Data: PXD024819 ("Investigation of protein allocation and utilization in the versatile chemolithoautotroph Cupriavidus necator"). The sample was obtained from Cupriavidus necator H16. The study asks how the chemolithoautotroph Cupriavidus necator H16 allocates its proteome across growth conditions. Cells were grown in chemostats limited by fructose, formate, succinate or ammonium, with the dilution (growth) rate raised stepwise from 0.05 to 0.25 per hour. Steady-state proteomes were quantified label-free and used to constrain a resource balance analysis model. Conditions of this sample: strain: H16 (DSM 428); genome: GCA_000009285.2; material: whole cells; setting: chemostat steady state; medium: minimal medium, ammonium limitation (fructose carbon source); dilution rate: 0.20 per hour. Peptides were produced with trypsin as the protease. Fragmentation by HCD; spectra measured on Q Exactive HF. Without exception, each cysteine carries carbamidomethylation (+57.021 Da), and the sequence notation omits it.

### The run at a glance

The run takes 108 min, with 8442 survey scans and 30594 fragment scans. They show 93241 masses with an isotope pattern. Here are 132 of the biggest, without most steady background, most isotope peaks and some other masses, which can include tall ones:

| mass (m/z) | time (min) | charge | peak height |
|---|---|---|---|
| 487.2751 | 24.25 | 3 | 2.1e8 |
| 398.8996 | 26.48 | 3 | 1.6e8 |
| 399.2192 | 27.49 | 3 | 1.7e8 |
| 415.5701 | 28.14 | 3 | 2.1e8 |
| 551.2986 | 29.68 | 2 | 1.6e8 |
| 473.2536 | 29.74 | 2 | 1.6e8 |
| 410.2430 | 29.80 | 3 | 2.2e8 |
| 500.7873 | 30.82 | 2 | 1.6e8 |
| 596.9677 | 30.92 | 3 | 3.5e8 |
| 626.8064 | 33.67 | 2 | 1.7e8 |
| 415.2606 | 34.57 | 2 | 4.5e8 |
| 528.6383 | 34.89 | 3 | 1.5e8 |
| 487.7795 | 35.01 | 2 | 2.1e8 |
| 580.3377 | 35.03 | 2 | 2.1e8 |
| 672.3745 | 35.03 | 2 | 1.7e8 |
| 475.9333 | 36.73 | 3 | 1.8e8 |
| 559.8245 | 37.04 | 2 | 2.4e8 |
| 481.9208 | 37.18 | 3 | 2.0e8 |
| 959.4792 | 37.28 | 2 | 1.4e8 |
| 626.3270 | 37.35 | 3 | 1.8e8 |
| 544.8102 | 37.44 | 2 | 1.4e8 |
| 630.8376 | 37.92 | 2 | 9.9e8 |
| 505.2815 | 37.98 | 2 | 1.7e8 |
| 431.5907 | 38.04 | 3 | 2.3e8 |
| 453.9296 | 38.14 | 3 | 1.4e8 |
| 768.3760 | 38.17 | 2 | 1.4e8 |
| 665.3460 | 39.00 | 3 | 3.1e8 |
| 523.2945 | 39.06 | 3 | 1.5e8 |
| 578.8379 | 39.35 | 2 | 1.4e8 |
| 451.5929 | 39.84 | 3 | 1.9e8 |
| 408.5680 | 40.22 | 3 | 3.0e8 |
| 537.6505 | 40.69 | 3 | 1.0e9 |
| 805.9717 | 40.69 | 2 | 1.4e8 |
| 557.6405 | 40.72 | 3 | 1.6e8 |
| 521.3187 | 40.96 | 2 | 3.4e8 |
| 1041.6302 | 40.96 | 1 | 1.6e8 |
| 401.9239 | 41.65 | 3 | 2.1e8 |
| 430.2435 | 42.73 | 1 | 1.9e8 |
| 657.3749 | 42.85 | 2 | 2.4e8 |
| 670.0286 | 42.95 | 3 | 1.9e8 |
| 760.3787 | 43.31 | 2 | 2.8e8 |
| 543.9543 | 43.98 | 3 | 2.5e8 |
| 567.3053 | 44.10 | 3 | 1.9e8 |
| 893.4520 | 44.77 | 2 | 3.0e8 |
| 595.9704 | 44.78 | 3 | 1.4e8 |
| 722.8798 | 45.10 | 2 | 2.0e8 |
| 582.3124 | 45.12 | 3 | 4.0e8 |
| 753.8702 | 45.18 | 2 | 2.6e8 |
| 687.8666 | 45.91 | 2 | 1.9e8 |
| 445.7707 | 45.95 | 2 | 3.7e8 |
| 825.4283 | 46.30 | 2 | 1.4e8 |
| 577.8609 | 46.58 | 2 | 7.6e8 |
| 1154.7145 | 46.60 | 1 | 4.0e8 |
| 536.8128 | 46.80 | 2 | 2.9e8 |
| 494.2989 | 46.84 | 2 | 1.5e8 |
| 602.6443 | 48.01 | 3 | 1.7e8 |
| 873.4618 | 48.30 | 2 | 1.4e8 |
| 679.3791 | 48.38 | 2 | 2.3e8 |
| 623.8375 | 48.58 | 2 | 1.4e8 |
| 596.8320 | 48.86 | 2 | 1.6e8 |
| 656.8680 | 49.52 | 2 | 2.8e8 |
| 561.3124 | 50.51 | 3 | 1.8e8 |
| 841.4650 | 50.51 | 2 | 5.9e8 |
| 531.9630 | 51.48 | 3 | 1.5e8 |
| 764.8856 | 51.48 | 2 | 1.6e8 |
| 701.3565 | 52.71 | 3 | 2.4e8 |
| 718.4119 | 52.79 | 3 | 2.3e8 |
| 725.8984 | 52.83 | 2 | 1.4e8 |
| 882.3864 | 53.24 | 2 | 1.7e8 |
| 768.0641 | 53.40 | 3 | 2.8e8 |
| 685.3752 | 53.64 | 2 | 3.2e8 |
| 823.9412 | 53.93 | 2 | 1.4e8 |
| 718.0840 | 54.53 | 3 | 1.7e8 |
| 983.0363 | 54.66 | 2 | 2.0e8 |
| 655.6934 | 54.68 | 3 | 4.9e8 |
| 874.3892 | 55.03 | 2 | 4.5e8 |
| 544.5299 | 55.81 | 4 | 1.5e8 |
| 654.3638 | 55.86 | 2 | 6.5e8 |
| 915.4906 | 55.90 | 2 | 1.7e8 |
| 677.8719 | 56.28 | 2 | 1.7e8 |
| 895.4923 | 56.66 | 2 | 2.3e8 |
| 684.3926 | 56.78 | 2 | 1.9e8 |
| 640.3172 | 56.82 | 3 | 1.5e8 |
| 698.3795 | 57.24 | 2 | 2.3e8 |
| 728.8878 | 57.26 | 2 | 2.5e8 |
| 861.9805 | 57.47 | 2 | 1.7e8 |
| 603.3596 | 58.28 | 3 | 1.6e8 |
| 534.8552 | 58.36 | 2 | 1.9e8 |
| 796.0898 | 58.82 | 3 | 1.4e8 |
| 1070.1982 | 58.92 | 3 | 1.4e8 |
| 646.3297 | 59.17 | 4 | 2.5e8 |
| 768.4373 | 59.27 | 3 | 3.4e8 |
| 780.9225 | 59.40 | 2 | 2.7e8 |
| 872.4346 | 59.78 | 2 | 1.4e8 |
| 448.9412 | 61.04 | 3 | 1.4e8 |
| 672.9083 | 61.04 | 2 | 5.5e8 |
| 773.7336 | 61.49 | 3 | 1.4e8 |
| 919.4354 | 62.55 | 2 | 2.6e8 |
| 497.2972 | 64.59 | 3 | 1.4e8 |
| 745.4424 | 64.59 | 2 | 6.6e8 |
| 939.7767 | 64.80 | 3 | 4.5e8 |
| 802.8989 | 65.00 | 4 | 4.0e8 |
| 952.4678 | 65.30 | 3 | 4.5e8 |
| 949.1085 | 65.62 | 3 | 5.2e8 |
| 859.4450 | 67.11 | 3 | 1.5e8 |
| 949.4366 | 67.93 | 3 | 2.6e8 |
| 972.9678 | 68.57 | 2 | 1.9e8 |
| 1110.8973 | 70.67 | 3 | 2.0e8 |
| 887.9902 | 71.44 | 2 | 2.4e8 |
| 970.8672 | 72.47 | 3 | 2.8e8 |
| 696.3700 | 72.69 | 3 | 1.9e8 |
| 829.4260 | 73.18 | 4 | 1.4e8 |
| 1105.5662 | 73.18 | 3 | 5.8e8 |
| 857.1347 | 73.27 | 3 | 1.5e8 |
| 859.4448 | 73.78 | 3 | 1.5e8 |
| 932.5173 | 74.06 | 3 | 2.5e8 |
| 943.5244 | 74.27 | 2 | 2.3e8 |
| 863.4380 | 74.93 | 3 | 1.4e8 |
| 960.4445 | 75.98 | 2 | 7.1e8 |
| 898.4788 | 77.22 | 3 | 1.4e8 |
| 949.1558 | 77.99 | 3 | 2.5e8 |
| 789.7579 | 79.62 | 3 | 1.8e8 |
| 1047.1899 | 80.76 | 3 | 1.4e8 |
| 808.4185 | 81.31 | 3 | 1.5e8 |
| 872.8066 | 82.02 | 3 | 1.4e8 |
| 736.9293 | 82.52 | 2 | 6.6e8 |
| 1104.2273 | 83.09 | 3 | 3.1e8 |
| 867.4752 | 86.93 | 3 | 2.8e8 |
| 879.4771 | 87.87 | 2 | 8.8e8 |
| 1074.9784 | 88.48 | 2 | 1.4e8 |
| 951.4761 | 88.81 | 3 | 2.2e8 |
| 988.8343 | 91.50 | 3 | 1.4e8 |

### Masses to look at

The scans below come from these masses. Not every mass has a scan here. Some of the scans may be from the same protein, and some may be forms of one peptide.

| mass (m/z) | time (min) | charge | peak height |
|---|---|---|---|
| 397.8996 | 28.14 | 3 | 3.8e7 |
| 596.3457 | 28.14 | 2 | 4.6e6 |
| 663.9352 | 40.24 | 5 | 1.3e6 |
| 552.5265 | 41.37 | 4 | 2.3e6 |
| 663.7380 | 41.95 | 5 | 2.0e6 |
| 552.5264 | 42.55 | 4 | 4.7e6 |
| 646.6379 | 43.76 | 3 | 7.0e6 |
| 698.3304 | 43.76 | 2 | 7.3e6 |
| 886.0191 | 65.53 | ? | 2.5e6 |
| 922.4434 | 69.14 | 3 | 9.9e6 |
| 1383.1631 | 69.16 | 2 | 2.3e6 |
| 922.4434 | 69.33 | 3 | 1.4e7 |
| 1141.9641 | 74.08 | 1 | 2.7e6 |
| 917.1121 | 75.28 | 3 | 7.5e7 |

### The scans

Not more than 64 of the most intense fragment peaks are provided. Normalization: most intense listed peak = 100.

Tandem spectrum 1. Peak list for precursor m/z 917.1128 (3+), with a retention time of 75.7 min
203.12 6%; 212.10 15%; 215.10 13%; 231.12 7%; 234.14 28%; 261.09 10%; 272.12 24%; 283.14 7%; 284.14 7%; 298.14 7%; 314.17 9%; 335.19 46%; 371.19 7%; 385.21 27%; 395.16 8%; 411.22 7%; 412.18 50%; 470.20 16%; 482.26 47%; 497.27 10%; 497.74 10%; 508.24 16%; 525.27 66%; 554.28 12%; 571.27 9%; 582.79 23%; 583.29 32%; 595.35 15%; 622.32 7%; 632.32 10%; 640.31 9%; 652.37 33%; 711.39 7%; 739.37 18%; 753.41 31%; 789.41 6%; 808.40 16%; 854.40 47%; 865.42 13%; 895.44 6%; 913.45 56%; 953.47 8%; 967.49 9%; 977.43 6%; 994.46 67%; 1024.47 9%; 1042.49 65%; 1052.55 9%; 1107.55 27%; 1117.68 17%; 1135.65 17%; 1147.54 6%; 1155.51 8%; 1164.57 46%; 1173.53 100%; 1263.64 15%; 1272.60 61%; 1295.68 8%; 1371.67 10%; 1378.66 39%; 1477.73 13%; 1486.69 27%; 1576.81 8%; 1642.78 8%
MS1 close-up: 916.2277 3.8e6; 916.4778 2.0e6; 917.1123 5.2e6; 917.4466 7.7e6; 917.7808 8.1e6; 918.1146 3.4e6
Explained peaks:
234.14  y2
335.19  y3
482.26  y4
595.35  y5
652.37  y6
753.41  y7
913.45  y8
1042.49  y9
1173.53  y10
1272.60  y11
1371.67  y12
1486.69  y13
1642.78  y15
212.10  b2
283.14  b3
412.18  b4
525.27  b5
622.32  b6
808.40  b7
865.42  b8
994.46  b9
1107.55  b10
1164.57  b11
1263.64  b12
1378.66  b13
1477.73  b14
1576.81  b15
895.44  y8-H2O
1024.47  y9-H2O
1155.51  y10-H2O
395.16  b4-NH3
508.24  b5-NH3
977.43  b9-NH3
1147.54  b11-NH3
497.27  a5
203.12  int. VM-CO
215.10  int. VD
231.12  int. VM
261.09  int. ME
272.12  int. GVD
284.14  int. PW
298.14  int. PAE
314.17  int. AEL
371.19  int. GVDV
385.21  int. LGVD
411.22  int. PAEL
470.20  int. PWGE
583.29  int. PWGEL
640.31  int. PWGELG
Assignment: NPAELPWGELGVDVVMECTGLFTSK (medium, 80%); or PNAELPWGELGVDVVMECTGLFTSK (very low, 20%)
The order of two neighbouring residues is in doubt.

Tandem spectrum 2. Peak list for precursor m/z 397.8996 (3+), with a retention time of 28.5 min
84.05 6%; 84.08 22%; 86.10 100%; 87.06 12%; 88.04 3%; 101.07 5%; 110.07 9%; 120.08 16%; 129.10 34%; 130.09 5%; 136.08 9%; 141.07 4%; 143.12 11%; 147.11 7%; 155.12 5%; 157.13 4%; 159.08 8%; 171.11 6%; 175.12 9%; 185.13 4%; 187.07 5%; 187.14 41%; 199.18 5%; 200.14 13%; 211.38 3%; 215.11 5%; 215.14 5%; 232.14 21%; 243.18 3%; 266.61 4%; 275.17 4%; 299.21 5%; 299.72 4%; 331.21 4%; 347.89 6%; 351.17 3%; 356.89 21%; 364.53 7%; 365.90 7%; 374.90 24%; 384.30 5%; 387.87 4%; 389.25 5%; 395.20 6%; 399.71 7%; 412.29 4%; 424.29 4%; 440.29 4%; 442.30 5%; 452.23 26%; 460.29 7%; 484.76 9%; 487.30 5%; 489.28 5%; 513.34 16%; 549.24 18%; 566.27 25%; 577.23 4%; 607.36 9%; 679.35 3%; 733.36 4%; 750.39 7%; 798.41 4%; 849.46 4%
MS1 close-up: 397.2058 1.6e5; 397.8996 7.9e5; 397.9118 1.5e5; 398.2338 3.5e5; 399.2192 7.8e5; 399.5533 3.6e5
Explained peaks:
175.12  y1
232.14  y2
395.20  y3
452.23  y4
566.27  y5
679.35  y6
750.39  y7
849.46  y8
489.28  y9 2+
215.14  b2
442.30  b4
513.34  b5
215.11  y2-NH3
549.24  y5-NH3
733.36  y7-NH3
424.29  b4-H2O
187.14  a2
143.12  int. VA-CO
157.13  int. AI-CO
171.11  int. VA
185.13  int. AI
299.21  int. KVA
412.29  int. IKVA
84.08  imm(K-NH3)
86.10  imm(L/I)
87.06  imm(N)
136.08  imm(Y)
Assignment: TIKVAINGYGR (high, 99%)

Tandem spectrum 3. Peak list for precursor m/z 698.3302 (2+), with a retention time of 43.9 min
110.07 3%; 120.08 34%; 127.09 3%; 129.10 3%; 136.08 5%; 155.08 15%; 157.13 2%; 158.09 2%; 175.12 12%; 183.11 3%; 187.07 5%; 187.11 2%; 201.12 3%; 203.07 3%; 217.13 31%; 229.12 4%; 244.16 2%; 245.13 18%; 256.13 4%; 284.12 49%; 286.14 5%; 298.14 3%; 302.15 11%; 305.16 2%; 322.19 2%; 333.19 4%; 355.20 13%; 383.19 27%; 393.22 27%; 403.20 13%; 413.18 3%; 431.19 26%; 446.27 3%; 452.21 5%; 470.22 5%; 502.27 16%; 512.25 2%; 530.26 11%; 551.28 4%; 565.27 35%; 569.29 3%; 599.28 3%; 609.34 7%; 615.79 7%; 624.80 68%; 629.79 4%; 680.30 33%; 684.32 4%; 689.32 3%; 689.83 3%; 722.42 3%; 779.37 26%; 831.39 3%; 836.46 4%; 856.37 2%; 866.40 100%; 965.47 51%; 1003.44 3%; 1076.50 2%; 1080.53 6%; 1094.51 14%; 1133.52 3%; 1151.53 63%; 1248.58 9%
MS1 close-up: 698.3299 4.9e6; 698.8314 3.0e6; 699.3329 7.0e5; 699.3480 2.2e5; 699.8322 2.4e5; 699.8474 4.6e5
Explained peaks:
175.12  y1
322.19  y2
393.22  y3
565.27  y5
680.30  y6
779.37  y7
866.40  y8
965.47  y9
1094.51  y10
1151.53  y11
1248.58  y12
624.80  y12 2+
245.13  b2
302.15  b3
431.19  b4
530.26  b5
831.39  b8
1003.44  b10
158.09  y1-NH3
305.16  y2-NH3
1076.50  y10-H2O
1133.52  y11-H2O
615.79  y12-H2O 2+
413.18  b4-H2O
512.25  b5-H2O
599.28  b6-H2O
217.13  a2
403.20  a4
502.27  a5
689.32  prec-H2O 2+
127.09  int. PG-CO
155.08  int. PG
187.07  int. GE
187.11  int. VS
201.12  int. EV-CO
229.12  int. EV
284.12  int. PGE
286.14  int. GEV
383.19  int. PGEV
470.22  int. PGEVS
569.29  int. PGEVSV
120.08  imm(F)
689.83  prec-H2O 2+ 13C
Assignment: FPGEVSVDGDAFR (high, 99%)

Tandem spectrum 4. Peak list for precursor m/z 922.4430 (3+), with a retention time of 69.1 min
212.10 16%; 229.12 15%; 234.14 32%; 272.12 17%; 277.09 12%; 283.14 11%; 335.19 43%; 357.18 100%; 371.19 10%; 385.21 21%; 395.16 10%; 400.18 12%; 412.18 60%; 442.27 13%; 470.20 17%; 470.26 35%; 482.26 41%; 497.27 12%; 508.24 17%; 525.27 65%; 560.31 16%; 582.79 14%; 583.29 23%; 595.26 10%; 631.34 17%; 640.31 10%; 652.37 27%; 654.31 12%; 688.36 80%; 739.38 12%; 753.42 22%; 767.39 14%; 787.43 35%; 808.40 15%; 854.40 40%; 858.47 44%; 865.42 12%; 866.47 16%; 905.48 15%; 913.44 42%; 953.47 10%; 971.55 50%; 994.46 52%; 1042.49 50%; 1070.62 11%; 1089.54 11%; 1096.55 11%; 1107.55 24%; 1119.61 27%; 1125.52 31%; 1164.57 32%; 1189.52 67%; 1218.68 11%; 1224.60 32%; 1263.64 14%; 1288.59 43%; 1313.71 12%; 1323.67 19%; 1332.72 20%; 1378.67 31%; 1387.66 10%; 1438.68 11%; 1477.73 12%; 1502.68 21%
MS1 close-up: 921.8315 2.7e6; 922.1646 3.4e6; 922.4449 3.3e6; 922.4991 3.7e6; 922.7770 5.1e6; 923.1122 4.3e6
Explained peaks:
234.14  y2
335.19  y3
482.26  y4
652.37  y6
913.44  y8
1042.49  y9
1189.52  y10
595.26  y10 2+
1288.59  y11
1387.66  y12
1502.68  y13
212.10  b2
283.14  b3
412.18  b4
525.27  b5
808.40  b7
865.42  b8
994.46  b9
1107.55  b10
1164.57  b11
1263.64  b12
1378.67  b13
1477.73  b14
1125.52  y10-CH4SO
1224.60  y11-CH4SO
1438.68  y13-CH4SO
395.16  b4-NH3
508.24  b5-NH3
1089.54  b10-H2O
497.27  a5
272.12  int. GVD
277.09  int. M[Oxidation]E
371.19  int. GVDV
385.21  int. LGVD
470.20  int. PWGE
583.29  int. PWGEL
640.31  int. PWGELG
Assignment: NPAELPWGELGVDVVM[Oxidation]ECTGLFTSK (high, 99%)
Likely interfering peptide: VEQIPADIGAEITLDQVLAVGAGDQIK (3+), giving b2 229.12, b3 357.18, b4 470.26, y5 560.31, y6 631.34, y7 688.36, y8 787.43, y9 858.47, b8 866.47, y10 971.55, y11 1070.62, y13 1313.71

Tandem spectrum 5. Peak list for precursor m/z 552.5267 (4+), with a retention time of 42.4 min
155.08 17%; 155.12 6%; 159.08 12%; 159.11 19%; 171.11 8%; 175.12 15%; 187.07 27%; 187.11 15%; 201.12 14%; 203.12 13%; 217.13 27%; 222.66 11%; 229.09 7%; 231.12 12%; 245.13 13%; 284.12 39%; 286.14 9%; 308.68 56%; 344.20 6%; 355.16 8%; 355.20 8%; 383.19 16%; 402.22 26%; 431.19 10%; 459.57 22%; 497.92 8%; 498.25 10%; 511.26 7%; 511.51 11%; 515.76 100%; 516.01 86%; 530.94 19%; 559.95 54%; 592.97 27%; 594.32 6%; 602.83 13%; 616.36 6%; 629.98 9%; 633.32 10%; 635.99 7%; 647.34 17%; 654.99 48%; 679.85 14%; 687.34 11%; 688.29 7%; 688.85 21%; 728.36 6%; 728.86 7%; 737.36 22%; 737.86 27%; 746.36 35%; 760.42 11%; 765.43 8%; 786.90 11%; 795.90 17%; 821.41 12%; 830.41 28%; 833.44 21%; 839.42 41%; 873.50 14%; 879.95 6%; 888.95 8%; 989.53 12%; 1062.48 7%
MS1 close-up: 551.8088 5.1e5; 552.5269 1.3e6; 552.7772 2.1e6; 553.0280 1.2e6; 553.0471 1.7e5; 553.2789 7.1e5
Against scan 3, this peptide measures about 811.43 Da heavier. Recurring here: scan 3's b2, b4 and y1.
Explained peaks:
175.12  y1
222.66  y3 2+
616.36  y5
308.68  y5 2+
602.83  y10 2+
402.22  y10 3+
688.85  y12 2+
459.57  y12 3+
746.36  y13 2+
497.92  y13 3+
795.90  y14 2+
530.94  y14 3+
839.42  y15 2+
559.95  y15 3+
888.95  y16 2+
592.97  y16 3+
635.99  y17 3+
654.99  y18 3+
687.34  y19 3+
515.76  y19 4+
245.13  b2
431.19  b4
594.32  y10-NH3 2+
679.85  y12-H2O 2+
737.36  y13-H2O 2+
737.86  y13-NH3 2+
786.90  y14-H2O 2+
830.41  y15-H2O 2+
879.95  y16-H2O 2+
217.13  a2
155.08  int. PG
159.08  int. GE-CO
159.11  int. VS-CO
187.07  int. GE
187.11  int. VS
284.12  int. PGE
286.14  int. GEV
383.19  int. PGEV
498.25  y13 3+ 13C
516.01  y19 4+ 13C
Assignment: FPGEVSVDGDAFRVN[Deamidated]GDRIR (high, 98%)

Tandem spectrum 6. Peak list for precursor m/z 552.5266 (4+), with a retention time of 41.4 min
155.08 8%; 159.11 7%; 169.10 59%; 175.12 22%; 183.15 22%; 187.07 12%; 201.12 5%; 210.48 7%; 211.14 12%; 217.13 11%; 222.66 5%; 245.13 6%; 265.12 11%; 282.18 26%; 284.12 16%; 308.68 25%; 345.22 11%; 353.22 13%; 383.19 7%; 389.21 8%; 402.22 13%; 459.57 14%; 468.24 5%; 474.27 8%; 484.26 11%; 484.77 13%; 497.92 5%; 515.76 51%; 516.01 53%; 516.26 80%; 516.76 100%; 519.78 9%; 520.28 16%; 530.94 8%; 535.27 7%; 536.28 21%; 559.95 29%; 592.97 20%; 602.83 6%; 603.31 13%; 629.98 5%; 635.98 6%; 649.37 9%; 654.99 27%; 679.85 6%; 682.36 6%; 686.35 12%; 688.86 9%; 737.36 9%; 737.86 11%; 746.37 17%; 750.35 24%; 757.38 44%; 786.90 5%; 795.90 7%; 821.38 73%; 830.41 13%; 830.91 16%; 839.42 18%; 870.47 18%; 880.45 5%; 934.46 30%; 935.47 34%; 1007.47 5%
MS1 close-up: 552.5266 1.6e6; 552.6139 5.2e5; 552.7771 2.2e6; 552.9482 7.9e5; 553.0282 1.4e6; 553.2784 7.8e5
Same precursor as scan 5. The peaks in common include scan 5's y14 2+, y14 3+, y15 2+, y15 3+, y16 3+, y17 3+, y18 3+ and y19 4+.
Explained peaks:
175.12  y1
222.66  y3 2+
308.68  y5 2+
602.83  y10 2+
402.22  y10 3+
688.86  y12 2+
459.57  y12 3+
746.37  y13 2+
497.92  y13 3+
795.90  y14 2+
530.94  y14 3+
839.42  y15 2+
559.95  y15 3+
592.97  y16 3+
635.98  y17 3+
654.99  y18 3+
515.76  y19 4+
245.13  b2
679.85  y12-H2O 2+
737.36  y13-H2O 2+
737.86  y13-NH3 2+
786.90  y14-H2O 2+
830.41  y15-H2O 2+
830.91  y15-NH3 2+
217.13  a2
284.12  int. PGE
383.19  int. PGEV
516.01  y19 4+ 13C
516.26  y19 4+ 13C2
Assignment: FPGEVSVDGDAFRVN[Deamidated]GDRIR (fairly high, 95%)

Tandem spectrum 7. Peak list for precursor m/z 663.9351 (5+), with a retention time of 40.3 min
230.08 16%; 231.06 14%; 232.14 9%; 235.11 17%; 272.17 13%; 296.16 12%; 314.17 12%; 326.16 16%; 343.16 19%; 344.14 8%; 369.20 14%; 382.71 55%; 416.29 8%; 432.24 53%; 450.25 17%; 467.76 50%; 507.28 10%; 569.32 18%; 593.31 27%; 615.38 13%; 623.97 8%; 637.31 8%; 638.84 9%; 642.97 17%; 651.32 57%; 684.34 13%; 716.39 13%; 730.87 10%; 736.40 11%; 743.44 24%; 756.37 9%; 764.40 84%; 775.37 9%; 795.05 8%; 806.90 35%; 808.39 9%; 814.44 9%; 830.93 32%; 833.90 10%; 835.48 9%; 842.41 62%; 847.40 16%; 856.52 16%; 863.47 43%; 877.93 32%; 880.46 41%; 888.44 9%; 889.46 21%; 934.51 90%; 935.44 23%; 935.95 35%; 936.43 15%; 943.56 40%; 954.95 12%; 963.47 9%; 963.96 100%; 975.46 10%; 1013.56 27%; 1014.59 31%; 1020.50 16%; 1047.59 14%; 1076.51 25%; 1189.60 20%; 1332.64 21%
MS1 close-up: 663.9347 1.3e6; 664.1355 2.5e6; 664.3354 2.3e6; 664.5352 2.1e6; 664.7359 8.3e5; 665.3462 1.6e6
Explained peaks:
232.14  y2
369.20  y3
569.32  y5
684.34  y6
847.40  y7
975.46  y8
1076.51  y9
1189.60  y10
756.37  y13 2+
806.90  y14 2+
842.41  y15 2+
877.93  y16 2+
935.44  y17 2+
623.97  y17 3+
963.96  y18 2+
642.97  y18 3+
1020.50  y19 2+
651.32  b5
326.16  b5 2+
764.40  b6
382.71  b6 2+
863.47  b7
432.24  b7 2+
934.51  b8
467.76  b8 2+
1047.59  b9
638.84  b11 2+
833.90  y15-NH3 2+
954.95  y18-H2O 2+
736.40  a6
835.48  a7
230.08  int. ND
343.16  int. IND
Assignment: RHDIEIVAINDLGN[Deamidated]AATNAHLTQYDTVHGR (low, 50%); or RHDLEIVAINDLGN[Deamidated]AATNAHLTQYDTVHGR (low, 50%)
I/L variants: identical fragment masses.

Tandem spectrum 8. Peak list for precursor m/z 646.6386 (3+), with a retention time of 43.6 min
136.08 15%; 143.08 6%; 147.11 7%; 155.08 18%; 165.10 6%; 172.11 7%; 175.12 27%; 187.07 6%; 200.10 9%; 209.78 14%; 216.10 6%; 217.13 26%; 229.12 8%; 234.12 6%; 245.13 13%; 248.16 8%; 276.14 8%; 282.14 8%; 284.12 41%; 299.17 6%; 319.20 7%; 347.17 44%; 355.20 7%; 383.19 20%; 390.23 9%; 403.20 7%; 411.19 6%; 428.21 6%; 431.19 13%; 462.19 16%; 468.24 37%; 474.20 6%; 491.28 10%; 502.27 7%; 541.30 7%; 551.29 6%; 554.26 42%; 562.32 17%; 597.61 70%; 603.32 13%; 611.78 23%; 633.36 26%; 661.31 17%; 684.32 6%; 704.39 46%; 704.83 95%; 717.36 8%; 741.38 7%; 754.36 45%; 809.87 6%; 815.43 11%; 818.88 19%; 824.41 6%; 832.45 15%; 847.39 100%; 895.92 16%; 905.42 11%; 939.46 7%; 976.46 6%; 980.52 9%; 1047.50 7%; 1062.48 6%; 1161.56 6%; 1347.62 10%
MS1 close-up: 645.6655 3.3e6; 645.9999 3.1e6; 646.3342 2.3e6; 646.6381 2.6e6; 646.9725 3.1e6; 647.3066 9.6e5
Relative to scan 6, this peptide measures about 269.18 Da lighter. Recurring here: scan 6's b2 and y1. Shifted by that mass, divided by the ion's charge: scan 6's y10 2+ to 468.24 (y8 2+ here), y12 2+ to 554.26 (y10 2+ here), y13 2+ to 611.78 (y11 2+ here), y14 2+ to 661.31 (y12 2+ here), y15 2+ to 704.83 (y13 2+ here).
Explained peaks:
175.12  y1
347.17  y3
462.19  y4
717.36  y6
468.24  y8 2+
554.26  y10 2+
611.78  y11 2+
661.31  y12 2+
704.83  y13 2+
754.36  y14 2+
818.88  y15 2+
847.39  y16 2+
895.92  y17 2+
597.61  y17 3+
245.13  b2
431.19  b4
809.87  y15-H2O 2+
217.13  a2
403.20  a4
155.08  int. PG
187.07  int. GE
229.12  int. EV
284.12  int. PGE
383.19  int. PGEV
Assignment: FPGEVSVDGDAFRVN[Deamidated]GDR (high, 99%)

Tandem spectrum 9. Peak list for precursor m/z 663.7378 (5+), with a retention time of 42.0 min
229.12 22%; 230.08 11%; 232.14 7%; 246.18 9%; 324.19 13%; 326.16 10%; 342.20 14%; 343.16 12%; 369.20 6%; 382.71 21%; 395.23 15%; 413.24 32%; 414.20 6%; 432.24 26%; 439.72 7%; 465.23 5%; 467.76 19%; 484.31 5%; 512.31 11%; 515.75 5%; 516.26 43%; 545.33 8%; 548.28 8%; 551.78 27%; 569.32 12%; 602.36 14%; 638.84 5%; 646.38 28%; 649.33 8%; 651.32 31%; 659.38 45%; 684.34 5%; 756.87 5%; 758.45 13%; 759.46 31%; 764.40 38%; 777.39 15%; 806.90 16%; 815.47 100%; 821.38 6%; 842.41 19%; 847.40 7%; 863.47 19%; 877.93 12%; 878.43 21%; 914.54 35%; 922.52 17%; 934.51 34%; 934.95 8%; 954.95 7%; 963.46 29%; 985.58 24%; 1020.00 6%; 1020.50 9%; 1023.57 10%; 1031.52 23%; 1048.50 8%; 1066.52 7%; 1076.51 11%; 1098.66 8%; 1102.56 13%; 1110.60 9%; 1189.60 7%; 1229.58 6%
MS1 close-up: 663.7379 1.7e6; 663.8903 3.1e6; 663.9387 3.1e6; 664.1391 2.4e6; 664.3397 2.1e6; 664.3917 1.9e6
Explained peaks:
232.14  y2
369.20  y3
684.34  y6
847.40  y7
1076.51  y9
1189.60  y10
806.90  y14 2+
842.41  y15 2+
877.93  y16 2+
934.95  y17 2+
963.46  y18 2+
1020.00  y19 2+
651.32  b5
326.16  b5 2+
764.40  b6
382.71  b6 2+
863.47  b7
432.24  b7 2+
934.51  b8
467.76  b8 2+
638.84  b11 2+
954.95  y18-NH3 2+
324.19  int. EIV-H2O
342.20  int. EIV
343.16  int. IND
413.24  int. EIVA
414.20  int. AIND
878.43  y16 2+ 13C
1020.50  y19 2+ 13C
Assignment: RHDIEIVAINDLGNAATNAHLTQYDTVHGR (low, 50%); or RHDLEIVAINDLGNAATNAHLTQYDTVHGR (low, 50%)
I/L variants: identical fragment masses.

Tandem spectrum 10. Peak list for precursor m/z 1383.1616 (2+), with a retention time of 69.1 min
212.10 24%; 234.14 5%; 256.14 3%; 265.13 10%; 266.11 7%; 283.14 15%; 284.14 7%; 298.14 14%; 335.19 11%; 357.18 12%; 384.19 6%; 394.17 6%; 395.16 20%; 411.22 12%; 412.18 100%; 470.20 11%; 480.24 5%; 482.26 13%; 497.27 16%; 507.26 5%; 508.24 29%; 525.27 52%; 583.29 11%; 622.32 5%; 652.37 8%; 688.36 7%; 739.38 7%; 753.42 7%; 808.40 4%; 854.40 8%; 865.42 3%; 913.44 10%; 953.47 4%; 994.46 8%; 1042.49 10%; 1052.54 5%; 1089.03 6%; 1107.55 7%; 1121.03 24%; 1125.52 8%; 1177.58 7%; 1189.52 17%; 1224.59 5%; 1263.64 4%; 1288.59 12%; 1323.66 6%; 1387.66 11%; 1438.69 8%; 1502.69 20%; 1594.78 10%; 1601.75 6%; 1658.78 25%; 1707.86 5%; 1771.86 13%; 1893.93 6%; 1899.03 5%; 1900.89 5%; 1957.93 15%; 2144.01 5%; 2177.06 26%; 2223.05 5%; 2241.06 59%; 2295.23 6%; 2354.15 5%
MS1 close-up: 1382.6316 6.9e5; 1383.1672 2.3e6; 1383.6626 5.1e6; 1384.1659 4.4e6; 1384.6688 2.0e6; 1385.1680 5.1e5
The same neutral mass as scan 4, at another charge and at about the same time. Recurring here: scan 4's y4, y6, y8, y9, y10, y11, y12 and y13.
Explained peaks:
234.14  y2
335.19  y3
482.26  y4
652.37  y6
753.42  y7
913.44  y8
1042.49  y9
1189.52  y10
1288.59  y11
1387.66  y12
1502.69  y13
1601.75  y14
1658.78  y15
1771.86  y16
1900.89  y17
1957.93  y18
2144.01  y19
2241.06  y20
1121.03  y20 2+
2354.15  y21
1177.58  y21 2+
212.10  b2
283.14  b3
412.18  b4
525.27  b5
622.32  b6
808.40  b7
865.42  b8
994.46  b9
1107.55  b10
1263.64  b12
1125.52  y10-CH4SO
1224.59  y11-CH4SO
1323.66  y12-CH4SO
1438.69  y13-CH4SO
1594.78  y15-CH4SO
1707.86  y16-CH4SO
1893.93  y18-CH4SO
2177.06  y20-CH4SO
2223.05  y20-H2O
1089.03  y20-CH4SO 2+
265.13  b3-H2O
266.11  b3-NH3
394.17  b4-H2O
395.16  b4-NH3
507.26  b5-H2O
508.24  b5-NH3
384.19  a4
497.27  a5
256.14  int. PW-CO
284.14  int. PW
298.14  int. PAE
357.18  int. GELG
411.22  int. PAEL
470.20  int. PWGE
583.29  int. PWGEL
Assignment: NPAELPWGELGVDVVM[Oxidation]ECTGLFTSK (high, 99%)

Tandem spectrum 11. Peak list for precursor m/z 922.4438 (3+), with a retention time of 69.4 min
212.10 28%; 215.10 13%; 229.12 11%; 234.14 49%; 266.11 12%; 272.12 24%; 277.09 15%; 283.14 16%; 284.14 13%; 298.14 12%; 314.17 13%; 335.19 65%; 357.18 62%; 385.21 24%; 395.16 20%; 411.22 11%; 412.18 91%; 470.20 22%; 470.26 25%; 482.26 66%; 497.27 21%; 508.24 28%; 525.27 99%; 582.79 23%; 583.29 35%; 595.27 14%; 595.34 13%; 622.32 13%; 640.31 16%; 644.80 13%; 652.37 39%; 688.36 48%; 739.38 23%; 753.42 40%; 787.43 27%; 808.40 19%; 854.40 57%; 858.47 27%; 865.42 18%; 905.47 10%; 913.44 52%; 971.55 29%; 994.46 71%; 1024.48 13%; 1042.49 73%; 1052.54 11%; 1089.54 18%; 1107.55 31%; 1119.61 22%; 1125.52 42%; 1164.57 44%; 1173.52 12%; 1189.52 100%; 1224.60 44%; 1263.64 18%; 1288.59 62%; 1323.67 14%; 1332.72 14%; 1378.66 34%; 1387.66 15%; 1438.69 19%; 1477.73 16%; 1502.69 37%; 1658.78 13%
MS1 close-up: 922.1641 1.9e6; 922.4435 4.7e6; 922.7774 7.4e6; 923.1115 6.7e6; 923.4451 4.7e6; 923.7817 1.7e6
Same neutral mass as scan 10, at another charge and at about the same time. Recurring here: that scan's y7, y8, y9, y10, y11, y12, y13 and y15.
Explained peaks:
234.14  y2
335.19  y3
482.26  y4
595.34  y5
652.37  y6
753.42  y7
913.44  y8
1042.49  y9
1189.52  y10
595.27  y10 2+
1288.59  y11
644.80  y11 2+
1387.66  y12
1502.69  y13
1658.78  y15
212.10  b2
283.14  b3
412.18  b4
525.27  b5
622.32  b6
808.40  b7
865.42  b8
994.46  b9
1107.55  b10
1164.57  b11
1263.64  b12
1378.66  b13
1477.73  b14
1024.48  y9-H2O
1125.52  y10-CH4SO
1224.60  y11-CH4SO
1438.69  y13-CH4SO
266.11  b3-NH3
395.16  b4-NH3
508.24  b5-NH3
1089.54  b10-H2O
497.27  a5
215.10  int. VD
272.12  int. GVD
277.09  int. M[Oxidation]E
284.14  int. PW
298.14  int. PAE
314.17  int. AEL
357.18  int. GELG
385.21  int. LGVD
411.22  int. PAEL
470.20  int. PWGE
583.29  int. PWGEL
640.31  int. PWGELG
Assignment: NPAELPWGELGVDVVM[Oxidation]ECTGLFTSK (high, 99%)

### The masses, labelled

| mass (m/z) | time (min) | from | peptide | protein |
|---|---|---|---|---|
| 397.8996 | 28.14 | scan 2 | TIKVAINGYGR | cbbGC (or a close relative) |
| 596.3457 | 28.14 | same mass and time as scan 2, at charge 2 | TIKVAINGYGR | cbbGC (or a close relative) |
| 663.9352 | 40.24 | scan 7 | RHDIEIVAINDLGN[Deamidated]AATNAHLTQYDTVHGR (I or L uncertain) | cbbGC (or a close relative) |
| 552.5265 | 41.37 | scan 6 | FPGEVSVDGDAFRVN[Deamidated]GDRIR | cbbGC (or a close relative) |
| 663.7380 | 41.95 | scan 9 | RHDIEIVAINDLGNAATNAHLTQYDTVHGR (I or L uncertain) | cbbGC (or a close relative) |
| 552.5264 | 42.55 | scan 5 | FPGEVSVDGDAFRVN[Deamidated]GDRIR | cbbGC (or a close relative) |
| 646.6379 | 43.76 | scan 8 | FPGEVSVDGDAFRVN[Deamidated]GDR | cbbGC (or a close relative) |
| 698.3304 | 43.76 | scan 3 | FPGEVSVDGDAFR | cbbGC (or a close relative) |
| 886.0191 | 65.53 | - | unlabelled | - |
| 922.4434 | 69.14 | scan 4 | NPAELPWGELGVDVVM[Oxidation]ECTGLFTSK | cbbGC (or a close relative) |
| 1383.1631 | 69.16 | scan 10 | NPAELPWGELGVDVVM[Oxidation]ECTGLFTSK | cbbGC (or a close relative) |
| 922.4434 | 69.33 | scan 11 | NPAELPWGELGVDVVM[Oxidation]ECTGLFTSK | cbbGC (or a close relative) |
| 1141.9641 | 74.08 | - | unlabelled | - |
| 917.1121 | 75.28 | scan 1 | NPAELPWGELGVDVVMECTGLFTSK (uncertain) | cbbGC (or a close relative), if the peptide is right |

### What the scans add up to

- Scans 2, 3, 4, 5, 6, 7, 8, 9, 10 and 11: 6 peptides of Glyceraldehyde-3-phosphate dehydrogenase, chromosomal (cbbGC, P50321). These scans cover residues 2-12, 27-76 and 82-106 of its 336 residues. Each could also come from a close relative. Scan 1 may belong here too.